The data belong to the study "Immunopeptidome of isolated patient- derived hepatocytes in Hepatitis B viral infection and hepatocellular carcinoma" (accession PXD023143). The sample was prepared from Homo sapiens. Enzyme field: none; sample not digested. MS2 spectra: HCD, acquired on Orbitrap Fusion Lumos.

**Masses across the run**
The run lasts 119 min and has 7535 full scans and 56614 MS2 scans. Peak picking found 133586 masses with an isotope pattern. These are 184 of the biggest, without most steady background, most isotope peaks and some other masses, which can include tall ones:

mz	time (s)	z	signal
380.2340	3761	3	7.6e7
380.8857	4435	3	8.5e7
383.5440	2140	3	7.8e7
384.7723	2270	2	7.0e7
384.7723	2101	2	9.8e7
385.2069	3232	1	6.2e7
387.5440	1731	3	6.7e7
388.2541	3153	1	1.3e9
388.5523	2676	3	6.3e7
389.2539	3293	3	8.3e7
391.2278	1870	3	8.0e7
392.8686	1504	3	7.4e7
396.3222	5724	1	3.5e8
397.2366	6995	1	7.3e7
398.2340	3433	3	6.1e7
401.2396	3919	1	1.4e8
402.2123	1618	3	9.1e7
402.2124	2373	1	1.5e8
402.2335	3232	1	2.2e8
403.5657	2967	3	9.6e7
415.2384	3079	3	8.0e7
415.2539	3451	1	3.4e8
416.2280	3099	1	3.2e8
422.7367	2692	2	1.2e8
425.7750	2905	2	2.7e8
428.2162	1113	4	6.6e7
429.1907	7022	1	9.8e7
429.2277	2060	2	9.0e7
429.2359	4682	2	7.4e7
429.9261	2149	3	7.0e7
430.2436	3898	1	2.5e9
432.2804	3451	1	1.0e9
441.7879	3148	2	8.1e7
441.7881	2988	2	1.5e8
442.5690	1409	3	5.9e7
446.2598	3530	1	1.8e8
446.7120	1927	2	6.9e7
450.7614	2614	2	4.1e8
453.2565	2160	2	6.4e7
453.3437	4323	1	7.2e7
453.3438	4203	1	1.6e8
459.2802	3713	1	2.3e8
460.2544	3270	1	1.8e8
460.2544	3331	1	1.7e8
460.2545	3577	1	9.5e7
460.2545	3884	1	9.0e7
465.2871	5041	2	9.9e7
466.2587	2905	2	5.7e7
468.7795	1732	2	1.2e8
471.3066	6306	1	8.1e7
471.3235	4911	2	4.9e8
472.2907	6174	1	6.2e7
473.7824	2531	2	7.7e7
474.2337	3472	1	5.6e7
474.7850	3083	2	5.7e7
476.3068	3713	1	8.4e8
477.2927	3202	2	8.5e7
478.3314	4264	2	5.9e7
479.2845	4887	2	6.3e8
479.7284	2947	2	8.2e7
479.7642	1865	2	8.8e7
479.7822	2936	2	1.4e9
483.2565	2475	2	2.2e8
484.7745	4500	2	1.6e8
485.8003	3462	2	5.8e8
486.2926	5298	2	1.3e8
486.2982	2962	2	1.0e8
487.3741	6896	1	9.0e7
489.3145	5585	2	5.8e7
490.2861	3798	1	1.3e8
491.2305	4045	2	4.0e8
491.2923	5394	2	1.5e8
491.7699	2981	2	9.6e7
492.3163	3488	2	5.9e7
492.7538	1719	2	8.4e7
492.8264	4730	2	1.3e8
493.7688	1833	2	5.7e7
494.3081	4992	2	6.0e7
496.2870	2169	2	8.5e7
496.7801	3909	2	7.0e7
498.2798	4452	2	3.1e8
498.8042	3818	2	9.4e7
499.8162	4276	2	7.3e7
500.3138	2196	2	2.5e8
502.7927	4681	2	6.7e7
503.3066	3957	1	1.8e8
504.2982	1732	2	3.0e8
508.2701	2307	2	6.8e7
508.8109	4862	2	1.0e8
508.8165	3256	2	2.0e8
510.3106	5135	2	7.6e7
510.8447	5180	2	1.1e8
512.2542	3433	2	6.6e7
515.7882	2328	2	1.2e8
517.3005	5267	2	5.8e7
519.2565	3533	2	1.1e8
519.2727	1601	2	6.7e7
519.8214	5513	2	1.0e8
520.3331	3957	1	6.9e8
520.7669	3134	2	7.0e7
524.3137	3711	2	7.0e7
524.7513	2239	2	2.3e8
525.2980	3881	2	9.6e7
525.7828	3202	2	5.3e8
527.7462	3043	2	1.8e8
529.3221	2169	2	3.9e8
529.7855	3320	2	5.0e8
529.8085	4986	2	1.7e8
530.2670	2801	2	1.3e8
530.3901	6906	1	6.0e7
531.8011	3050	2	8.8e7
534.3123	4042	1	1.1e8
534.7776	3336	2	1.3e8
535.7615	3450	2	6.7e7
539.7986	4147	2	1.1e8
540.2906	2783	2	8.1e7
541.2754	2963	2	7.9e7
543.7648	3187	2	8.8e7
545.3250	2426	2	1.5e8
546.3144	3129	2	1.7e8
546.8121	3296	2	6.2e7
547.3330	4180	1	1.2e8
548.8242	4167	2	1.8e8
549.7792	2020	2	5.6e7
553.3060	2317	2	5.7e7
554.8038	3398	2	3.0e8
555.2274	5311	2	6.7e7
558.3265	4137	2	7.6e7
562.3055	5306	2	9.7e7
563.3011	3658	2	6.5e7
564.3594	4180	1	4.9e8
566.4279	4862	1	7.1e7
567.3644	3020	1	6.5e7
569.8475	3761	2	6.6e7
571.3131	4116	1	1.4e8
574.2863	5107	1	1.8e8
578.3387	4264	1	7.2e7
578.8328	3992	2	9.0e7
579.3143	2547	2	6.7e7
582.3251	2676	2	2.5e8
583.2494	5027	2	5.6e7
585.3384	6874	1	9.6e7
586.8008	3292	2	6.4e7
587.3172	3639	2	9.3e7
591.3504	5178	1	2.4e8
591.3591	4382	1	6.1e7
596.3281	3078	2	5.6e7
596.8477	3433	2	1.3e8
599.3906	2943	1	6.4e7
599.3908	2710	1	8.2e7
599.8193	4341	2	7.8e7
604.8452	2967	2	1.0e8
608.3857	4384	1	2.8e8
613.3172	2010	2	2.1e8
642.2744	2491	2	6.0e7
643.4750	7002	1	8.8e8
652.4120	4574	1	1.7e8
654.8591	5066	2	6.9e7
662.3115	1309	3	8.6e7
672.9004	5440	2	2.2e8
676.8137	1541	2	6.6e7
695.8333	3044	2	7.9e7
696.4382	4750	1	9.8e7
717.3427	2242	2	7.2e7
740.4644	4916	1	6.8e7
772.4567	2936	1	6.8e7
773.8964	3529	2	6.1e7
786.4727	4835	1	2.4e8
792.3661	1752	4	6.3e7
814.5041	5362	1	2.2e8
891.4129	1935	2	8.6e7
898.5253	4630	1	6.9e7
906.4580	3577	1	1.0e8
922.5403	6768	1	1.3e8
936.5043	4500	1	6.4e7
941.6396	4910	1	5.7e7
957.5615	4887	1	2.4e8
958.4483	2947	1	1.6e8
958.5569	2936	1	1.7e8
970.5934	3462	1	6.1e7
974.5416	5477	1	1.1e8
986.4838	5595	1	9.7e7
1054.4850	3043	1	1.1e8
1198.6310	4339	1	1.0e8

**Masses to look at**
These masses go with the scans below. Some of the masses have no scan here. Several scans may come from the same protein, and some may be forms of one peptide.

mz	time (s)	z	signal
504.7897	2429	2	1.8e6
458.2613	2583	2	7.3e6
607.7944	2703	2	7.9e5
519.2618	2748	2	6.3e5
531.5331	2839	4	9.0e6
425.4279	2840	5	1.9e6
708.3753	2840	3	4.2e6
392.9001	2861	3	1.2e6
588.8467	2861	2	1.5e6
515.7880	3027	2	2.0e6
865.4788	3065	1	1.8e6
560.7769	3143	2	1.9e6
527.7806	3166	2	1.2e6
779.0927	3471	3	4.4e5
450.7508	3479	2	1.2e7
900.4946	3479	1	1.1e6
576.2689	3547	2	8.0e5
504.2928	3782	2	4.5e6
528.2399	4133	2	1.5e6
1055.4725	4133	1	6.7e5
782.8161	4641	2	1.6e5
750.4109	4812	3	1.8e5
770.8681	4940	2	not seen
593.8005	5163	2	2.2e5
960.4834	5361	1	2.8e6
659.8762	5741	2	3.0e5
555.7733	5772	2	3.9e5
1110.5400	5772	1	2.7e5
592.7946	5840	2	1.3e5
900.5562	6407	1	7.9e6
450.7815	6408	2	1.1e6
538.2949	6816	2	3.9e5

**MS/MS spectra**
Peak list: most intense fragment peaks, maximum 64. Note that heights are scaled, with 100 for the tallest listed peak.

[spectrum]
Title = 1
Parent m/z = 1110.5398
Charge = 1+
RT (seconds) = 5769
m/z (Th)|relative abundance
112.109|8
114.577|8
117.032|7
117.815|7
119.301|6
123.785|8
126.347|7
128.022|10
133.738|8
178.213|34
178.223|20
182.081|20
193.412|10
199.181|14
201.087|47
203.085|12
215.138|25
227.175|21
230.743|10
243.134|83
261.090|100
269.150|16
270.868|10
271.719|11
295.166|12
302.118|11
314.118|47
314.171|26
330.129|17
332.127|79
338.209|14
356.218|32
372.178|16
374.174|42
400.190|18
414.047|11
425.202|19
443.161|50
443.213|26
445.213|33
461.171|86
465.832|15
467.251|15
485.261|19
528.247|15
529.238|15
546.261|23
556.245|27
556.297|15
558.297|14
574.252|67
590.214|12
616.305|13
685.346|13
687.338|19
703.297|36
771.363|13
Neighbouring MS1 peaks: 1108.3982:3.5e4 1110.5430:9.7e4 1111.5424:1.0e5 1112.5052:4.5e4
Possible identities:
- EAMEILELY - 0.99
Protein: IST1 homolog (IST1, P53990)
What each peak is: y1 (182.081), y2 (295.166), b2 (201.087), b3 (332.127), b4 (461.171), b5 (574.252), b6 (687.338), b4-H2O (443.161), b5-H2O (556.245), a5 (546.261), int(EIL-H2O) (338.209), int(EIL) (356.218), int(MEI) (374.174), int(AMEI) (445.213), int(EILE) (485.261)

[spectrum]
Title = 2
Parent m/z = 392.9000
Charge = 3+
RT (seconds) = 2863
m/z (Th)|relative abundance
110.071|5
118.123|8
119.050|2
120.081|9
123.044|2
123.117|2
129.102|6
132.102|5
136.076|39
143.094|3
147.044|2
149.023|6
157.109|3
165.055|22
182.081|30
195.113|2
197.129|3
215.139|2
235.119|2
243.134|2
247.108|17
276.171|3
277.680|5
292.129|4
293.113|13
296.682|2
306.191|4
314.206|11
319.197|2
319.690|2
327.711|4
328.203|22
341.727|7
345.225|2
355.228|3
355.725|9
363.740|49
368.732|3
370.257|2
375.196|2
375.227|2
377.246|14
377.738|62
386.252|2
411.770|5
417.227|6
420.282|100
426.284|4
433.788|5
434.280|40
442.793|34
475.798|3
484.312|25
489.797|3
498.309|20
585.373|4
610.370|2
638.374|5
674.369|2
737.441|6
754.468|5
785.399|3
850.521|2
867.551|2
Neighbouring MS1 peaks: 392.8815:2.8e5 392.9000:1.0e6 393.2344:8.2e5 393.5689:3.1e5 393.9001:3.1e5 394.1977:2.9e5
Possible identities:
- RQIRTVIQY - 0.90
What each peak is: y1 (182.081), b4^2 (277.680), b5^2 (328.203), b6 (754.468), b6^2 (377.738), b7 (867.551), b7^2 (434.280), b8^2 (498.309), y2-H2O (292.129), y2-NH3 (293.113), b5-NH3 (638.374), b5-H2O^2 (319.197), b5-NH3^2 (319.690), b6-NH3 (737.441), b6-H2O^2 (368.732), b7-NH3 (850.521), b8-NH3^2 (489.797), a3 (370.257), int(TVI) (314.206), imm. Y (136.076)

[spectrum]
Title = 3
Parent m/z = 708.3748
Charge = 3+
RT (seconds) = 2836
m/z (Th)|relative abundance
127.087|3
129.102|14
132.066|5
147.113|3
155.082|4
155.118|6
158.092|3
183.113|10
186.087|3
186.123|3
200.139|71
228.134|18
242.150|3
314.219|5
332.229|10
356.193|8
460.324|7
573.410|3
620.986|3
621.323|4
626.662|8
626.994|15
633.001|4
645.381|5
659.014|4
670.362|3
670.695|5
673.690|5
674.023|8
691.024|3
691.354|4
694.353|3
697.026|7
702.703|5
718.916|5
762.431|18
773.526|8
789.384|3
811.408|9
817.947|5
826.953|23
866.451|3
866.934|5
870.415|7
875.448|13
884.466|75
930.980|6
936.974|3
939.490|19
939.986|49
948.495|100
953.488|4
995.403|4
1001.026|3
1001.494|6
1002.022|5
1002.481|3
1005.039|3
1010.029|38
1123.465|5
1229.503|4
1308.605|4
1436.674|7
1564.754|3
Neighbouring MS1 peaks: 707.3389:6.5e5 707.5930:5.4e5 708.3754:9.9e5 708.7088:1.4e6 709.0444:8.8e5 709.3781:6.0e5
Possible identities:
- NLQDESFTRGSDSLIKGKK - 0.99
Protein: Prohibitin-2 (PHB2, Q99623)
What each peak is: y1 (147.113), y3 (332.229), y4 (460.324), y5 (573.410), y7 (773.526), y12^2 (645.381), y13^2 (718.916), y14^2 (762.431), y15^2 (826.953), y16^2 (884.466), y17^2 (948.495), y18^2 (1005.039), y18^3 (670.362), b2 (228.134), b3 (356.193), y1-H2O (129.102), y3-H2O (314.219), y15-H2O^2 (817.947), y17-H2O^2 (939.490), y17-NH3^2 (939.986), a2 (200.139), p-NH3^3 (702.703), int(KG) (186.123), int(LQ) (242.150), y18^3+i (670.695)

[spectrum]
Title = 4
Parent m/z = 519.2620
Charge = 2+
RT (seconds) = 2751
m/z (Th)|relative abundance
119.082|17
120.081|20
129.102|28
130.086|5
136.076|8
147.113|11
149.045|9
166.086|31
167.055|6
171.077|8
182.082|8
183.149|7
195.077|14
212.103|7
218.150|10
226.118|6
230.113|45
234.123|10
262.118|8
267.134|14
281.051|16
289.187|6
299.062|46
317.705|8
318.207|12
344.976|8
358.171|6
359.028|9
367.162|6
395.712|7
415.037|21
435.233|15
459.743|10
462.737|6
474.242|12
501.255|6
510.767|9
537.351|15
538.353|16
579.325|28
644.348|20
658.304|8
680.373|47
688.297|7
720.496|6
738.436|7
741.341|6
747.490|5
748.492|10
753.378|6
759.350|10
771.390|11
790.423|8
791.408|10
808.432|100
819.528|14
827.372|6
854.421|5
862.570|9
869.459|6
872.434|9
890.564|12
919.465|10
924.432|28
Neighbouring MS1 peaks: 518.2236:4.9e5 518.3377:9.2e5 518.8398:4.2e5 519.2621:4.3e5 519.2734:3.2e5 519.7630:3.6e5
Possible identities:
- IPKEDSTTF - 0.80
Protein: LIM domain only protein 7 (LMO7, Q8WWI1), if the peptide is right
What each peak is: y1 (166.086), y2 (267.134), y7 (827.372), y8 (924.432), b7 (771.390), b8 (872.434), b7-H2O (753.378), b8-H2O (854.421), a2 (183.149), imm. F (120.081)

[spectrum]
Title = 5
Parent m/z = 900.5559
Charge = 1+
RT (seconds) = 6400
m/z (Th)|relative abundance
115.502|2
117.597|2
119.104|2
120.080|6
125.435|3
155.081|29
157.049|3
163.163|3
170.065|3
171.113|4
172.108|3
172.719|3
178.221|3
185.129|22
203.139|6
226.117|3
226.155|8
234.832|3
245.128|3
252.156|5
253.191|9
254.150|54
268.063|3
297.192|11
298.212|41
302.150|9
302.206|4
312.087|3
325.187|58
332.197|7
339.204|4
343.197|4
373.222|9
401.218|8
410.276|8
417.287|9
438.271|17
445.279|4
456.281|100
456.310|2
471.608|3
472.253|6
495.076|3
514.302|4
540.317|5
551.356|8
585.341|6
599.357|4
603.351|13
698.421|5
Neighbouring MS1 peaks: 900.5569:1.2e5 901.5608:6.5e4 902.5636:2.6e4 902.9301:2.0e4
Possible identities:
- LALFPGVAL - 0.99
Protein: Protein disulfide-isomerase A3 (PDIA3, P30101)
What each peak is: y2 (203.139), y3 (302.206), y5 (456.281), y6 (603.351), b2 (185.129), b3 (298.212), b4 (445.279), b6 (599.357), b7 (698.421), a4 (417.287), int(PGV) (254.150), int(FPG) (302.150), int(PGVA) (325.187), int(ALF) (332.197), int(FPGV) (401.218), imm. F (120.080)

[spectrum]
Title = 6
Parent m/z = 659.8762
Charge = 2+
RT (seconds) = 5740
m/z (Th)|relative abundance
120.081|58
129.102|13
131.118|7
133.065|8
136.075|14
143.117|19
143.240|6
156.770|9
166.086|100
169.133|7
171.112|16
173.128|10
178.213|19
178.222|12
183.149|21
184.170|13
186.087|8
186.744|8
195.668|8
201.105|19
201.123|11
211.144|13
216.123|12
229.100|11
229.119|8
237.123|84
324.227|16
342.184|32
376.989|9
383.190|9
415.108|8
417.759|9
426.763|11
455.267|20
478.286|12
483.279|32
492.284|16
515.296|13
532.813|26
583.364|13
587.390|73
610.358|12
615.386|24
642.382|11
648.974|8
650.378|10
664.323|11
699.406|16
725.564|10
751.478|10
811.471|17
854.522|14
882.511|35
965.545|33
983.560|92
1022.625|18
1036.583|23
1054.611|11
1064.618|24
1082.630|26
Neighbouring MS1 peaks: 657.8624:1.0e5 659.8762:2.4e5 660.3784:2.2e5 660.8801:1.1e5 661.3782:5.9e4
Possible identities:
- MPILKDLATVAF - 0.99
Protein: C-terminal-binding protein 2 (CTBP2, P56545)
What each peak is: y1 (166.086), y2 (237.123), b2 (229.100), b3 (342.184), b4 (455.267), b5 (583.364), b7 (811.471), b8 (882.511), b9 (983.560), b9^2 (492.284), b10 (1082.630), b9-H2O (965.545), b9-H2O^2 (483.279), b10-H2O (1064.618), b10-H2O^2 (532.813), a2 (201.105), a8 (854.522), int(VA-CO) (143.117), int(VA) (171.112), int(TV-CO) (173.128), int(PI-CO) (183.149), int(TV) (201.123), int(PI) (211.144), int(DL) (229.119), int(PIL) (324.227), imm. F (120.081)

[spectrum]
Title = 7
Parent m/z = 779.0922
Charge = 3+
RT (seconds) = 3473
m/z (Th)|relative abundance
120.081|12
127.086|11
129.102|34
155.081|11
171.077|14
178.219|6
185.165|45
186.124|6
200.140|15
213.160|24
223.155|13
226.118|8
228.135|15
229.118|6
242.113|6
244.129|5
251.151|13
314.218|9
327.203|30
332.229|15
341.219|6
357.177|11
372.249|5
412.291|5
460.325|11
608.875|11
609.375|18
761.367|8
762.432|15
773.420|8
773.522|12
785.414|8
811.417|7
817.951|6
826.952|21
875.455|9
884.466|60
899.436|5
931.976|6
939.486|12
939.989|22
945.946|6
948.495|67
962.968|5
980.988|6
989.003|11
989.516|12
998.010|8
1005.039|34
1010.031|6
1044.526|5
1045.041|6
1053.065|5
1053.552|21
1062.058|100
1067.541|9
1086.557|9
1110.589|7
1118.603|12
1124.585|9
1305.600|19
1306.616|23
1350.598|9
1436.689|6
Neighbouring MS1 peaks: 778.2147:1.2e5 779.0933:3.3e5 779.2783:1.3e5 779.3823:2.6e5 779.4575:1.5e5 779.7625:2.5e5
Relative to scan 3, this peptide measures about 212.15 Da heavier. Shared peaks include that scan's y3, y4, y7, y14^2, y15^2, y16^2, y17^2 and y18^2.
Possible identities:
- VLNLQDESFTRGSDSLIKGKK - 0.99
Protein: Prohibitin-2 (PHB2, Q99623)
What each peak is: y3 (332.229), y4 (460.325), y7 (773.522), y14^2 (762.432), y15^2 (826.952), y16^2 (884.466), y17^2 (948.495), y18^2 (1005.039), y19^2 (1062.058), y20^2 (1118.603), b2 (213.160), b3 (327.203), y1-H2O (129.102), y3-H2O (314.218), y15-H2O^2 (817.951), y16-H2O^2 (875.455), y17-H2O^2 (939.486), y17-NH3^2 (939.989), y19-NH3^2 (1053.552), a2 (185.165), p-NH3^3 (773.420), int(KG) (186.124), int(LN-CO) (200.140), int(LN) (228.135), int(LNL) (341.219), int(LQD) (357.177), int(LIKG) (412.291), imm. F (120.081)

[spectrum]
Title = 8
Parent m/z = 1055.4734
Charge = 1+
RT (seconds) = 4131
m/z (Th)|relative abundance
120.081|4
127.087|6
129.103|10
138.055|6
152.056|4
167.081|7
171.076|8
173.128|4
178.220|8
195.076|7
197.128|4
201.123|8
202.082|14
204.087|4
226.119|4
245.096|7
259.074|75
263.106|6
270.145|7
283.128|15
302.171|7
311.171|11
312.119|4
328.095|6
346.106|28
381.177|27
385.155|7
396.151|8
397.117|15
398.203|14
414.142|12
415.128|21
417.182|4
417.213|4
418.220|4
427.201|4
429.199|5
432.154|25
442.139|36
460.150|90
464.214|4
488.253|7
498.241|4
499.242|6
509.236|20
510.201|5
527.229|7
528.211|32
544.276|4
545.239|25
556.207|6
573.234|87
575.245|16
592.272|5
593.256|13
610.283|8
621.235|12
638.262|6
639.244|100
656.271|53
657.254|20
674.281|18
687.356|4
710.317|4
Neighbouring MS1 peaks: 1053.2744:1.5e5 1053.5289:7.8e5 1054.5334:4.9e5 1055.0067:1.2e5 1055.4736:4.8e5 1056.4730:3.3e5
Possible identities:
- (-17.03)-QM(+15.99)SNITVTY - 0.99
Protein: Small nuclear ribonucleoprotein Sm D3 (SNRPD3, P62318)
What each peak is: y2 (283.128), b2 (259.074), b3 (346.106), b4 (460.150), b5 (573.234), b6 (674.281), b2-CH4SO (195.076), b4-CH4SO (396.151), b4-H2O (442.139), b5-CH4SO (509.236), b5-NH3 (556.207), b6-CH4SO (610.283), b6-H2O (656.271), b6-NH3 (657.254), a4 (432.154), a5 (545.239), int(TV-CO) (173.128), int(TV) (201.123), int(SN) (202.082), int(TVT) (302.171)

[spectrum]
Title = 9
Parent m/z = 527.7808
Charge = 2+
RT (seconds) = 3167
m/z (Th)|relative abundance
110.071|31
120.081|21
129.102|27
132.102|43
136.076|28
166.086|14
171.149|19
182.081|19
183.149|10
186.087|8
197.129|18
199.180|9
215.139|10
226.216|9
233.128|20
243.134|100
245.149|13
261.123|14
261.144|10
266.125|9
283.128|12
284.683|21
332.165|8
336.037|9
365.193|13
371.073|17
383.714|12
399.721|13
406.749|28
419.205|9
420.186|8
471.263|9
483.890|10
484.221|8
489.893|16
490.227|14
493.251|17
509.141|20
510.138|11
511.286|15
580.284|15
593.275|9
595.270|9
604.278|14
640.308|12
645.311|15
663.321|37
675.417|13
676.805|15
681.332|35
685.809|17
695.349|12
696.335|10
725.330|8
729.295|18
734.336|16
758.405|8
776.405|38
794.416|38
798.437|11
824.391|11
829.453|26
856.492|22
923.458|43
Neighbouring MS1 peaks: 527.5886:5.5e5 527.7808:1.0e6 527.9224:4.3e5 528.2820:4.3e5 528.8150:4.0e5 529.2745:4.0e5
Possible identities:
- VQHQSTLEL - 0.99
Protein: Alpha-2-antiplasmin (SERPINF2, P08697)
What each peak is: y1 (132.102), y2 (261.144), b3 (365.193), b4 (493.251), b5 (580.284), b6 (681.332), b7 (794.416), b8 (923.458), y2-H2O (243.134), b6-H2O (663.321), b6-H2O^2 (332.165), b7-H2O (776.405), imm. H (110.071)

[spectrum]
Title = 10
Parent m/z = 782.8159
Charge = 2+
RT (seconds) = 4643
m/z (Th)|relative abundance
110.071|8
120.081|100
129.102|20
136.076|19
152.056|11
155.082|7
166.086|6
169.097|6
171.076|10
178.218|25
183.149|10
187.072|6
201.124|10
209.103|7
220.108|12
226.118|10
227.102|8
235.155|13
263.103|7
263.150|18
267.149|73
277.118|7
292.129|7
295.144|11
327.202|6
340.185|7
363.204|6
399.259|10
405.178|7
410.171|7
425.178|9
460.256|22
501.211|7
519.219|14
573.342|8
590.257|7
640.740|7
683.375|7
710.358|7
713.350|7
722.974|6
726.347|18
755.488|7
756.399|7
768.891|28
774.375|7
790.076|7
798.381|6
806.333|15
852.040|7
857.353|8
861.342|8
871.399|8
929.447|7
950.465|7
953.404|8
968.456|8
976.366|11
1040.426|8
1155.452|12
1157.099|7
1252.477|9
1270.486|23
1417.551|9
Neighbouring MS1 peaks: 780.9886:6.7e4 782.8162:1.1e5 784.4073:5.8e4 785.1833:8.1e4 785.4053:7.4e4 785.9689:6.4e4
Possible identities:
- FFDDSFSEAHSEF - 0.99
Protein: Protein disulfide-isomerase A3 (PDIA3, P30101)
What each peak is: y1 (166.086), y4 (519.219), y5 (590.257), y7 (806.333), y8 (953.404), y9 (1040.426), y10 (1155.452), y12 (1417.551), b2 (295.144), b3 (410.171), b11 (1270.486), y2-H2O (277.118), y4-H2O (501.211), b11-H2O (1252.477), a2 (267.149), int(AH) (209.103), int(FD) (263.103), int(SEAH) (425.178), imm. H (110.071), imm. F (120.081)

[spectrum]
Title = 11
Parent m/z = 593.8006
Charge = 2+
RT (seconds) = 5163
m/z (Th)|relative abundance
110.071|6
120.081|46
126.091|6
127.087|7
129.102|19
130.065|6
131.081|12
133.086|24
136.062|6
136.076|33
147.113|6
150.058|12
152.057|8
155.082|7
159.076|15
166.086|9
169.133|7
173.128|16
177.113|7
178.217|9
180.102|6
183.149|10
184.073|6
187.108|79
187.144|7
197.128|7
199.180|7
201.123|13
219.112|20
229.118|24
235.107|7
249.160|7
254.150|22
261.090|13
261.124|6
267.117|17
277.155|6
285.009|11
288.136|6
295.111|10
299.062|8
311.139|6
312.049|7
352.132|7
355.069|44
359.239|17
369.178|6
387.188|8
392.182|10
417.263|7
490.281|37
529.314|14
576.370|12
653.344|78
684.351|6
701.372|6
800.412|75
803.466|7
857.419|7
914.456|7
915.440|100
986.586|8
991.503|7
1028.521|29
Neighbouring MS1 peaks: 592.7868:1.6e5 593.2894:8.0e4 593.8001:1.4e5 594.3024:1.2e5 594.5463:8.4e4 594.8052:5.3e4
Possible identities:
- GTLDFYMARL - 0.99
Protein: SWI/SNF-related matrix-associated actin-dependent regulator of chromatin subfamily E member 1-related (HMG20B, Q9P0W2)
What each peak is: y3 (359.239), y4 (490.281), y5 (653.344), y6 (800.412), y7 (915.440), y8 (1028.521), b2 (159.076), b4 (387.188), b3-H2O (254.150), b4-H2O (369.178), a2 (131.081), int(LD-CO) (201.123), int(LD) (229.118), int(YM-CO) (267.117), int(YM) (295.111), int(FY) (311.139), imm. F (120.081), imm. Y (136.076)

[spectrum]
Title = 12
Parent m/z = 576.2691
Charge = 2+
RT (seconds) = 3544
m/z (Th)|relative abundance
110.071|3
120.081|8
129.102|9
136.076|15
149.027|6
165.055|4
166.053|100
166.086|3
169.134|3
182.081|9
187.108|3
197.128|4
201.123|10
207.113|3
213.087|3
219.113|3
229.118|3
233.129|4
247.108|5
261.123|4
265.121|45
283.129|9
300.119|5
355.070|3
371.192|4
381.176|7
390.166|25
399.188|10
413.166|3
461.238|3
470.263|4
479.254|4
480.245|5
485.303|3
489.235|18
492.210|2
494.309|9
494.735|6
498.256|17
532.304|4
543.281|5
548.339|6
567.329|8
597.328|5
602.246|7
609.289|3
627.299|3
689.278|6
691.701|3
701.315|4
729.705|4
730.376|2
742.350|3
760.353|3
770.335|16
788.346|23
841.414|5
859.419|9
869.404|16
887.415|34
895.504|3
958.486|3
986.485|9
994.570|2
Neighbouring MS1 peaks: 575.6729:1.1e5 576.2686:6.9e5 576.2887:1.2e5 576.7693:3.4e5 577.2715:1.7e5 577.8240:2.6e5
Possible identities:
- VPYEPDSVVM(+15.99) - 0.99
Protein: IST1 homolog (IST1, P53990)
What each peak is: y1 (166.053), y2 (265.121), b2 (197.128), b4 (489.235), b6 (701.315), b7 (788.346), b8 (887.415), b9 (986.485), y2-CH4SO (201.123), b7-H2O (770.335), b8-H2O (869.404), a2 (169.134), a4 (461.238), a7 (760.353), a8 (859.419), a9 (958.486), int(SV) (187.108), int(PD) (213.087), int(PY-CO) (233.129), int(PY) (261.123), int(PDS) (300.119), int(PYE) (390.166), int(PDSV) (399.188), int(PDSVV) (498.256), int(PYEPD) (602.246), int(PYEPDS) (689.278), imm. Y (136.076)

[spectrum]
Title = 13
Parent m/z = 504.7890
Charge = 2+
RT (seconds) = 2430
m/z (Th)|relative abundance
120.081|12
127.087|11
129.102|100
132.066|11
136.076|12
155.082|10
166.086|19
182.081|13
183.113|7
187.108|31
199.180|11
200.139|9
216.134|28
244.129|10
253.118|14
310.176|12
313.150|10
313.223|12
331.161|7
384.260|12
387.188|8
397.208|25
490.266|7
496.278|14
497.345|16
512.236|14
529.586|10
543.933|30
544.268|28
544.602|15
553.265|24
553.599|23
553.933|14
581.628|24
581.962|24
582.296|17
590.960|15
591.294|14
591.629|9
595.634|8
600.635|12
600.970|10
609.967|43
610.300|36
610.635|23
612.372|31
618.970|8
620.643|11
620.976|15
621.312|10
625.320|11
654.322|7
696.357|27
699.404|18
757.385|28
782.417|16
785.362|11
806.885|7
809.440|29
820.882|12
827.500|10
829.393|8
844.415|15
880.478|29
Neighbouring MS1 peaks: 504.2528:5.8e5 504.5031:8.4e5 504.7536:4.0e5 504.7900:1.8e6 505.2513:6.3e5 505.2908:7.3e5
Possible identities:
- KAIAIDSKY - 0.99
Protein: Small glutamine-rich tetratricopeptide repeat-containing protein beta (SGTB, Q96EQ0)
What each peak is: y1 (182.081), y2 (310.176), y3 (397.208), y4 (512.236), y5 (625.320), y6 (696.357), y7 (809.440), y8 (880.478), b2 (200.139), b3 (313.223), b4 (384.260), b5 (497.345), b6 (612.372), b7 (699.404), b8 (827.500), b2-NH3 (183.113), p-NH3^2 (496.278), int(DSK-H2O) (313.150), int(DSK) (331.161), int(AIDS) (387.188), imm. Y (136.076)

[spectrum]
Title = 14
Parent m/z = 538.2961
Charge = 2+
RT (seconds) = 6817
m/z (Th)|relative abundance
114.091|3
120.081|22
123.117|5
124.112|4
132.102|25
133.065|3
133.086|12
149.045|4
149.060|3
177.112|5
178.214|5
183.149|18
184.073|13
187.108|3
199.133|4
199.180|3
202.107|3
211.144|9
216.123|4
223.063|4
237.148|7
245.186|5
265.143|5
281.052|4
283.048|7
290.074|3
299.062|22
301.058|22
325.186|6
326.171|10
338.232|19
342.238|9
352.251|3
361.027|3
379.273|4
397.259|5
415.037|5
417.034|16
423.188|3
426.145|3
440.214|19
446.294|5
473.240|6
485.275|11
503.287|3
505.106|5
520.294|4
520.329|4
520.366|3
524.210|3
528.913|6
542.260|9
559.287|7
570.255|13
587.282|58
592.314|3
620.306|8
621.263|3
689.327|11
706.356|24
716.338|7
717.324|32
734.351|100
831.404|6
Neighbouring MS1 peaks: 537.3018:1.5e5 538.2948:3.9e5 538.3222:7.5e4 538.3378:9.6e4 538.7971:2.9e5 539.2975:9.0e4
Possible identities:
- NPLDFFPIL - 0.99
Protein: Cytochrome P450 1A2 (CYP1A2, P05177)
What each peak is: y1 (132.102), y2 (245.186), y3 (342.238), b3 (325.186), b4 (440.214), b5 (587.282), b6 (734.351), b7 (831.404), y1-H2O (114.091), b4-NH3 (423.188), b5-NH3 (570.255), b6-H2O (716.338), b6-NH3 (717.324), a5 (559.287), a6 (706.356), int(PL-CO) (183.149), int(PL) (211.144), int(PLD) (326.171), int(PLDF) (473.240), int(PLDFF) (620.306), imm. F (120.081)

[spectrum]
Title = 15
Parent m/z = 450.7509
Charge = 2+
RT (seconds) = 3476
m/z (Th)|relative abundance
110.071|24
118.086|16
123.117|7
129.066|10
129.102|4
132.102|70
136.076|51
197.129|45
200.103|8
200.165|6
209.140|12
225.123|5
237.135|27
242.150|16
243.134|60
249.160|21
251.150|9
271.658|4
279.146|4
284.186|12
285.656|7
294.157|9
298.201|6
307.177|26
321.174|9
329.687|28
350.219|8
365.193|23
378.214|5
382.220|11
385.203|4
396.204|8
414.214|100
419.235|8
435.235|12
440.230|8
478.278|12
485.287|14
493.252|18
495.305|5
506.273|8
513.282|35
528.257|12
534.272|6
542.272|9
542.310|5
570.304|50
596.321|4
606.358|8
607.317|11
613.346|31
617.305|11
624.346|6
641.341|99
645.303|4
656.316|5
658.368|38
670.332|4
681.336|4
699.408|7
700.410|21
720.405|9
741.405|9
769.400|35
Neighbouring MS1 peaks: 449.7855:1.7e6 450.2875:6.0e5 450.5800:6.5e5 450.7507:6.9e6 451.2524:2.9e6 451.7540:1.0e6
Possible identities:
- YIHVGAQL - 0.99
Protein: Unconventional myosin-Id (MYO1D, O94832)
What each peak is: y1 (132.102), y6 (624.346), b3 (414.214), b4 (513.282), b5 (570.304), b5^2 (285.656), b6 (641.341), b6^2 (321.174), b7 (769.400), b7^2 (385.203), y2-H2O (242.150), y2-NH3 (243.134), y6-NH3 (607.317), y7-NH3 (720.405), b3-H2O (396.204), a2 (249.160), a4 (485.287), a5 (542.310), a6 (613.346), a7 (741.405), int(GA) (129.066), int(AQ) (200.103), int(HV-CO) (209.140), int(HV) (237.135), int(IH) (251.150), int(HVG) (294.157), int(IHV) (350.219), int(HVGA) (365.193), imm. H (110.071), imm. Y (136.076)

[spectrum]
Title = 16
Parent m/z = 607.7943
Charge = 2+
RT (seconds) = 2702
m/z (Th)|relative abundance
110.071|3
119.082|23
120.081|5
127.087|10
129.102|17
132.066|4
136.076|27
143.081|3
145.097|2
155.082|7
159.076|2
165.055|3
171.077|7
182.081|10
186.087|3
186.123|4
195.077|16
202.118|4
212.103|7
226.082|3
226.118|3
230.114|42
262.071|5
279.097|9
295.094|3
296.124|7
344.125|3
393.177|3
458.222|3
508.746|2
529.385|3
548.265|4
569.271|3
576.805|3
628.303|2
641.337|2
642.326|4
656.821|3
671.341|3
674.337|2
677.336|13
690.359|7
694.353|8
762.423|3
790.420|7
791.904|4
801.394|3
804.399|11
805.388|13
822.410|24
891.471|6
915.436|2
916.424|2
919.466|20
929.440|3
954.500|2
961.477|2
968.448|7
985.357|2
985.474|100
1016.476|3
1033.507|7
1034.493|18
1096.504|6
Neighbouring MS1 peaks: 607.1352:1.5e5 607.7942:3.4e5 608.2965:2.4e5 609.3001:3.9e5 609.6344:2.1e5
Possible identities:
- TQYQRIENY - 0.99
Protein: Serine-protein kinase ATM (ATM, Q13315)
What each peak is: y1 (182.081), y2 (296.124), y5 (694.353), y6 (822.410), y7 (985.474), b2 (230.114), b3 (393.177), b5 (677.336), b6 (790.420), b7 (919.466), b8 (1033.507), y2-NH3 (279.097), y6-H2O (804.399), y6-NH3 (805.388), y7-NH3 (968.448), y8-NH3 (1096.504), y8-H2O^2 (548.265), b2-H2O (212.103), b8-NH3 (1016.476), b8-NH3^2 (508.746), a2 (202.118), a6 (762.423), a7 (891.471), imm. Y (136.076)

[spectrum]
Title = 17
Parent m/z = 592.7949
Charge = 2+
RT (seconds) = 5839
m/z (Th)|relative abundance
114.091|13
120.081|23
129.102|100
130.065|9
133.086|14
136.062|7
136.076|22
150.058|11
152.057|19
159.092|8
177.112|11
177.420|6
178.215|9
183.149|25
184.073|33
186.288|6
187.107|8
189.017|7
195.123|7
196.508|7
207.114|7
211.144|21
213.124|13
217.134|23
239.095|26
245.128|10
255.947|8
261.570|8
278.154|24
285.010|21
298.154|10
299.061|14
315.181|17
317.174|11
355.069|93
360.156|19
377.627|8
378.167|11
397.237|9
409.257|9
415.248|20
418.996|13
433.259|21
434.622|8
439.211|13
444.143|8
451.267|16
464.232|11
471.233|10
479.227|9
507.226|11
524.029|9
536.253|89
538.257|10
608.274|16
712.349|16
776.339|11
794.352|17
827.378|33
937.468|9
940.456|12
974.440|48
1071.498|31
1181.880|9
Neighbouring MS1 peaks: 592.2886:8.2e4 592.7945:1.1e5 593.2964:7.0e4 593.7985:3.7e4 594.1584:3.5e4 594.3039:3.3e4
Possible identities:
- LPFDFTWKM - 0.99
Protein: Heterogeneous nuclear ribonucleoprotein M (HNRNPM, P52272)
What each peak is: y1 (150.058), y2 (278.154), y3 (464.232), y5 (712.349), y6 (827.378), y7 (974.440), y8 (1071.498), y8^2 (536.253), b2 (211.144), a2 (183.149), int(PFD) (360.156), int(PFDF) (507.226), int(PFDFT) (608.274), int(PFDFTW) (794.352), imm. F (120.081), imm. W (159.092)

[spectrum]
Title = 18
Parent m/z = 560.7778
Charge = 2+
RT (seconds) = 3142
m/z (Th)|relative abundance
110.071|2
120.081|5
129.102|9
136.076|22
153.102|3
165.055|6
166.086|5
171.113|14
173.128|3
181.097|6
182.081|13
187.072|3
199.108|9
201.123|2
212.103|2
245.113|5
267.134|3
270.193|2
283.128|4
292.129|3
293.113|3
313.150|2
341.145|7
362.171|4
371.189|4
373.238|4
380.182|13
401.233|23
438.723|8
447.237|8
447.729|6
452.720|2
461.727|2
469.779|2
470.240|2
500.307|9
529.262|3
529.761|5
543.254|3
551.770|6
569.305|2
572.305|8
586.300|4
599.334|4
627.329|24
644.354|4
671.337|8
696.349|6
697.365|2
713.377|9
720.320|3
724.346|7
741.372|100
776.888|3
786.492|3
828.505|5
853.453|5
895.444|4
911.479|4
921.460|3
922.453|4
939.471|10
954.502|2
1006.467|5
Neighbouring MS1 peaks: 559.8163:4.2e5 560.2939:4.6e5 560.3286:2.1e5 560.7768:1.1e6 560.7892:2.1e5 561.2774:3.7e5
Possible identities:
- RLMPENPTY - 0.99
Protein: E3 ubiquitin-protein ligase listerin (LTN1, O94822)
What each peak is: y1 (182.081), y2 (283.128), y3 (380.182), y6 (720.320), b2 (270.193), b3 (401.233), b5 (627.329), b6 (741.372), b6^2 (371.189), b8 (939.471), b8^2 (470.240), y3-H2O (362.171), b6-NH3 (724.346), b8-H2O (921.460), b8-NH3 (922.453), b8-NH3^2 (461.727), a3 (373.238), a5 (599.334), a6 (713.377), a8 (911.479), p-H2O^2 (551.770), int(PT-CO) (171.113), int(PT-H2O) (181.097), int(PT) (199.108), int(NP) (212.103), int(NPT) (313.150), int(PEN) (341.145), imm. Y (136.076)

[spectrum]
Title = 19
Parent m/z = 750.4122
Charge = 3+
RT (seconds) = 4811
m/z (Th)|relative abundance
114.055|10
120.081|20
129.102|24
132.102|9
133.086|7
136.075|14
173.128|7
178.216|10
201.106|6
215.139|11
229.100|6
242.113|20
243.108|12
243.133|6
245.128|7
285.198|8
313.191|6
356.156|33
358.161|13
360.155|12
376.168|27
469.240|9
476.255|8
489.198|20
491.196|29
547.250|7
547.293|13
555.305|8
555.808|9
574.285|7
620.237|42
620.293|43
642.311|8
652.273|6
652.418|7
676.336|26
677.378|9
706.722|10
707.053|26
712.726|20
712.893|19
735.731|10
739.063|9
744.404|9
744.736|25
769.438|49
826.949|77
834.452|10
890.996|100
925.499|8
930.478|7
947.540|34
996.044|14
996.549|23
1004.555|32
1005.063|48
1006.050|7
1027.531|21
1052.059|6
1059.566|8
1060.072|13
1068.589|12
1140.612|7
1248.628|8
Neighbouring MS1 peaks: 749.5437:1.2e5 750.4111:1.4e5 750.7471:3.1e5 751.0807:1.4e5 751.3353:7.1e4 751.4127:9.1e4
Possible identities:
- (+42.01)-AQNLKDLAGRLPAGPRGMGTAL - 0.99
Protein: Prohibitin-2 (PHB2, Q99623)
What each peak is: y1 (132.102), y10 (930.478), y11 (1027.531), y12 (1140.612), y14^2 (677.378), y15^2 (712.893), y16^2 (769.438), y17^2 (826.949), y18^2 (890.996), y19^2 (947.540), y20^2 (1004.555), y21^2 (1068.589), y21^3 (712.726), b1 (114.055), b2 (242.113), b3 (356.156), b4 (469.240), b10^2 (555.305), b21^2 (1059.566), y20-NH3^2 (996.044), y21-NH3^2 (1060.072), p-H2O^3 (744.404), p-NH3^3 (744.736), int(QN) (243.108), b10^2+i (555.808), y20-NH3^2+i (996.549), y20^2+i (1005.063)

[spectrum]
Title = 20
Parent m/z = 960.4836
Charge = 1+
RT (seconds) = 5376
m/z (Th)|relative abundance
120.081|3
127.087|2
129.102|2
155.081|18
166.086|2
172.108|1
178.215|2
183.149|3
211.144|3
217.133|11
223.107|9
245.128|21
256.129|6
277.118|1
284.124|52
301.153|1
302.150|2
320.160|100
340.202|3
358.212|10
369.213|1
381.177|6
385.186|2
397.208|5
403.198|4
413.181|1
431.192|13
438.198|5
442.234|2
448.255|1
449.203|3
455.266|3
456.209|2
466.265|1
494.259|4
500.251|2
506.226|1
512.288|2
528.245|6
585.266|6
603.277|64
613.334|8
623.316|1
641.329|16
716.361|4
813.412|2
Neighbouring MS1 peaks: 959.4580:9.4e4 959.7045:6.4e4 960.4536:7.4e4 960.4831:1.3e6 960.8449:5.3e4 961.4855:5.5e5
Possible identities:
- FPIPGEPGF - 0.99
Protein: Actin-related protein 2/3 complex subunit 3 (ARPC3, O15145)
What each peak is: y1 (166.086), y2 (223.107), y3 (320.160), y4 (449.203), y5 (506.226), y6 (603.277), y7 (716.361), y8 (813.412), b2 (245.128), b3 (358.212), b4 (455.266), b5 (512.288), b6 (641.329), y3-H2O (302.150), y4-H2O (431.192), y6-H2O (585.266), b6-H2O (623.316), a2 (217.133), a6 (613.334), int(PG-CO) (127.087), int(PG) (155.081), int(PI-CO) (183.149), int(PI) (211.144), int(PGE) (284.124), int(PGEP) (381.177), int(IPGE) (397.208), int(PGEPG) (438.198), int(PIPGE) (494.259), imm. F (120.081)

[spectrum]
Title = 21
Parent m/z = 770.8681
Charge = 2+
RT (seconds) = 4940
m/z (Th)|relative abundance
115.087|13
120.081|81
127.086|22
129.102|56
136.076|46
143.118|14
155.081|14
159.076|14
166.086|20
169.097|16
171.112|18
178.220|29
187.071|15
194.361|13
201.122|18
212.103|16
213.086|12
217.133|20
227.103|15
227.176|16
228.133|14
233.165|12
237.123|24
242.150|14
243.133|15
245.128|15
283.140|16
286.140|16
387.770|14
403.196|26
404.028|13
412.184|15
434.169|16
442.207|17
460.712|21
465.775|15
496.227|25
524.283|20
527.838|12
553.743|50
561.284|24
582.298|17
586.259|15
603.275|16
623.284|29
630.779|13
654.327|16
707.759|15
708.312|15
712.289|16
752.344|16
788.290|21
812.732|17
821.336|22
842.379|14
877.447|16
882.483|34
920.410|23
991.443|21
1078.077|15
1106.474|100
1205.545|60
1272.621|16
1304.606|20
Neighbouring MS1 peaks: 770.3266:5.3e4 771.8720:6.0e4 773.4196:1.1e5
Possible identities:
- GHLGDPEDVADVVAF - 0.99
Protein: (3R)-3-hydroxyacyl-CoA dehydrogenase (HSD17B8, Q92506)
What each peak is: y1 (166.086), y2 (237.123), b8 (821.336), b9 (920.410), b9^2 (460.712), b10 (991.443), b10^2 (496.227), b11 (1106.474), b11^2 (553.743), b12 (1205.545), b12^2 (603.275), b13 (1304.606), int(LGD) (286.140), imm. F (120.081)

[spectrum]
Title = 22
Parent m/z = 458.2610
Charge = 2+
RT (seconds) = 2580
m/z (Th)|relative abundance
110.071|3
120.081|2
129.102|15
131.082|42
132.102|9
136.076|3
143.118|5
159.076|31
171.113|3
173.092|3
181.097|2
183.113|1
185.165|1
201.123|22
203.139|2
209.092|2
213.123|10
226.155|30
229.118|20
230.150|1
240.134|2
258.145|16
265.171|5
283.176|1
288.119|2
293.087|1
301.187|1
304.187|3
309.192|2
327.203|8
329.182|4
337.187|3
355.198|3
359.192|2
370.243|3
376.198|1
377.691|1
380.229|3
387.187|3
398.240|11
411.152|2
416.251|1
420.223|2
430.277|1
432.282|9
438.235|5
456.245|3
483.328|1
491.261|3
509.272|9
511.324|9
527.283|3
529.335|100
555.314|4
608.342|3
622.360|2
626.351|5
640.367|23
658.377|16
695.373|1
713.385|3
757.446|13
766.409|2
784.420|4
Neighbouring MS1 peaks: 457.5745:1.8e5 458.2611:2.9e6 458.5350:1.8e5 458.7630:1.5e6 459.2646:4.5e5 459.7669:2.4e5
Possible identities:
- SAVEPKTAL - 0.99
Protein: LIM domain only protein 7 (LMO7, Q8WWI1)
What each peak is: y1 (132.102), y2 (203.139), y3 (304.187), y4 (432.282), y5 (529.335), y5^2 (265.171), y6 (658.377), y7 (757.446), b2 (159.076), b3 (258.145), b4 (387.187), b7 (713.385), b8 (784.420), y5-H2O (511.324), y6-H2O (640.367), b3-H2O (240.134), b7-H2O (695.373), b8-H2O (766.409), a2 (131.082), a3 (230.150), a4 (359.192), int(AV-CO) (143.118), int(AV) (171.113), int(TA) (173.092), int(VE-CO) (201.123), int(PK) (226.155), int(VE) (229.118), int(KTA-H2O) (283.176), int(KTA) (301.187), int(PKT-H2O) (309.192), int(PKT) (327.203), int(EPK-H2O) (337.187), int(EPK) (355.198), int(PKTA) (398.240), int(EPKT) (456.245)

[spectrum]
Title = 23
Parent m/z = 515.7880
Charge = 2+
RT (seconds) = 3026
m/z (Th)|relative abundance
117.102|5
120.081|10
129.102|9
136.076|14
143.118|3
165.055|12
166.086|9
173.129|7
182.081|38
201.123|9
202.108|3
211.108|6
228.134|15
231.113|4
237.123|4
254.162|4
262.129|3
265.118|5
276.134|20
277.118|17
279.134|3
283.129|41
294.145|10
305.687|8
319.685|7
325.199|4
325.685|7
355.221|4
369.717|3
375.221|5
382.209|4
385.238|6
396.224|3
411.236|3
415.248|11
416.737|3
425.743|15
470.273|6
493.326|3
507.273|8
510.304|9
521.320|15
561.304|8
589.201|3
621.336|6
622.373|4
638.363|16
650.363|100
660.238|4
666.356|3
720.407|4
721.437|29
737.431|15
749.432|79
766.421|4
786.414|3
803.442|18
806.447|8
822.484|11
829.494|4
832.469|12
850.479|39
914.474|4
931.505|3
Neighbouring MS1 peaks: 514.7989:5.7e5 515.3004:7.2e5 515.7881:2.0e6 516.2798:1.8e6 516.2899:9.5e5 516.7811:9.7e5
Possible identities:
- VQKNPAVQF - 0.99
Protein: E3 ubiquitin-protein ligase listerin (LTN1, O94822)
What each peak is: y1 (166.086), y2 (294.145), y5 (561.304), y7 (803.442), y8 (931.505), b2 (228.134), b4 (470.273), b6 (638.363), b6^2 (319.685), b7 (737.431), y2-H2O (276.134), y2-NH3 (277.118), y7-NH3 (786.414), y8-NH3 (914.474), b2-NH3 (211.108), b6-NH3 (621.336), b7-NH3 (720.407), p-NH3^2 (507.273), int(NPAV) (382.209), int(PAVQ) (396.224), int(KNPA) (411.236), imm. F (120.081)
Apparently also in the isolation window: RPAPVEVTY (2+), giving y1 (182.081), b2 (254.162), y2 (283.129), b3 (325.199), b5 (521.320), b6 (650.363), b7 (749.432), b8 (850.479)

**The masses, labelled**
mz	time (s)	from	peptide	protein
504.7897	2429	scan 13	KAIAIDSKY	SGTB
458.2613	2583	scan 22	SAVEPKTAL	LMO7
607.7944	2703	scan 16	TQYQRIENY	ATM
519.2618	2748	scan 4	IPKEDSTTF (uncertain)	LMO7, if the peptide is right
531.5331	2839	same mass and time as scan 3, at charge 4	NLQDESFTRGSDSLIKGKK	PHB2
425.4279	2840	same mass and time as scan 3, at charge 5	NLQDESFTRGSDSLIKGKK	PHB2
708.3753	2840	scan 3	NLQDESFTRGSDSLIKGKK	PHB2
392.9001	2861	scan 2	RQIRTVIQY	-
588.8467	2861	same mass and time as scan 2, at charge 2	RQIRTVIQY	-
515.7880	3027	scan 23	VQKNPAVQF	LTN1
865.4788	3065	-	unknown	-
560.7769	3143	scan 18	RLMPENPTY	LTN1
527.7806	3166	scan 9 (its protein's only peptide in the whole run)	VQHQSTLEL	SERPINF2 (rests on one peptide)
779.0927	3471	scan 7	VLNLQDESFTRGSDSLIKGKK	PHB2
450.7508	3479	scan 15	YIHVGAQL	MYO1D
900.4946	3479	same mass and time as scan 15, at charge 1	YIHVGAQL	MYO1D
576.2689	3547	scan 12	VPYEPDSVVM(+15.99)	IST1
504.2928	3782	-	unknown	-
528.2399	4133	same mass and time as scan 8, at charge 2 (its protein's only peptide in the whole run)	(-17.03)-QM(+15.99)SNITVTY	SNRPD3 (rests on one peptide)
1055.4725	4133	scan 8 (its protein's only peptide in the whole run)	(-17.03)-QM(+15.99)SNITVTY	SNRPD3 (rests on one peptide)
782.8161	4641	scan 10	FFDDSFSEAHSEF	PDIA3
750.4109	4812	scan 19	(+42.01)-AQNLKDLAGRLPAGPRGMGTAL	PHB2
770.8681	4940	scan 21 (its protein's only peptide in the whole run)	GHLGDPEDVADVVAF	HSD17B8 (rests on one peptide)
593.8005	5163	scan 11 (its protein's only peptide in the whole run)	GTLDFYMARL	HMG20B (rests on one peptide)
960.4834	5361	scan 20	FPIPGEPGF	ARPC3
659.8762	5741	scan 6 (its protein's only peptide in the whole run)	MPILKDLATVAF	CTBP2 (rests on one peptide)
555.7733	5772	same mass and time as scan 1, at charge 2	EAMEILELY	IST1
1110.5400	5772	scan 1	EAMEILELY	IST1
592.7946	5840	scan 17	LPFDFTWKM	HNRNPM
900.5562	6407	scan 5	LALFPGVAL	PDIA3
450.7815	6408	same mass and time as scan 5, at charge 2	LALFPGVAL	PDIA3
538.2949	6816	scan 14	NPLDFFPIL	CYP1A2

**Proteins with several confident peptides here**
- Scans 1 and 12: 2 peptides of IST1 homolog (IST1, P53990). These scans cover residues 67-75 and 175-184 of its 364 residues.
- Scans 3, 7 and 19: 3 peptides of Prohibitin-2 (PHB2, Q99623). These scans cover residues 2-23 and 279-299 of its 299 residues.
- Scans 5 and 10: 2 peptides of Protein disulfide-isomerase A3 (PDIA3, P30101). These scans cover residues 6-14 and 159-171 of its 505 residues.
- Scans 18 and 23: 2 peptides of E3 ubiquitin-protein ligase listerin (LTN1, O94822). These scans cover residues 653-661 and 1518-1526 of its 1766 residues.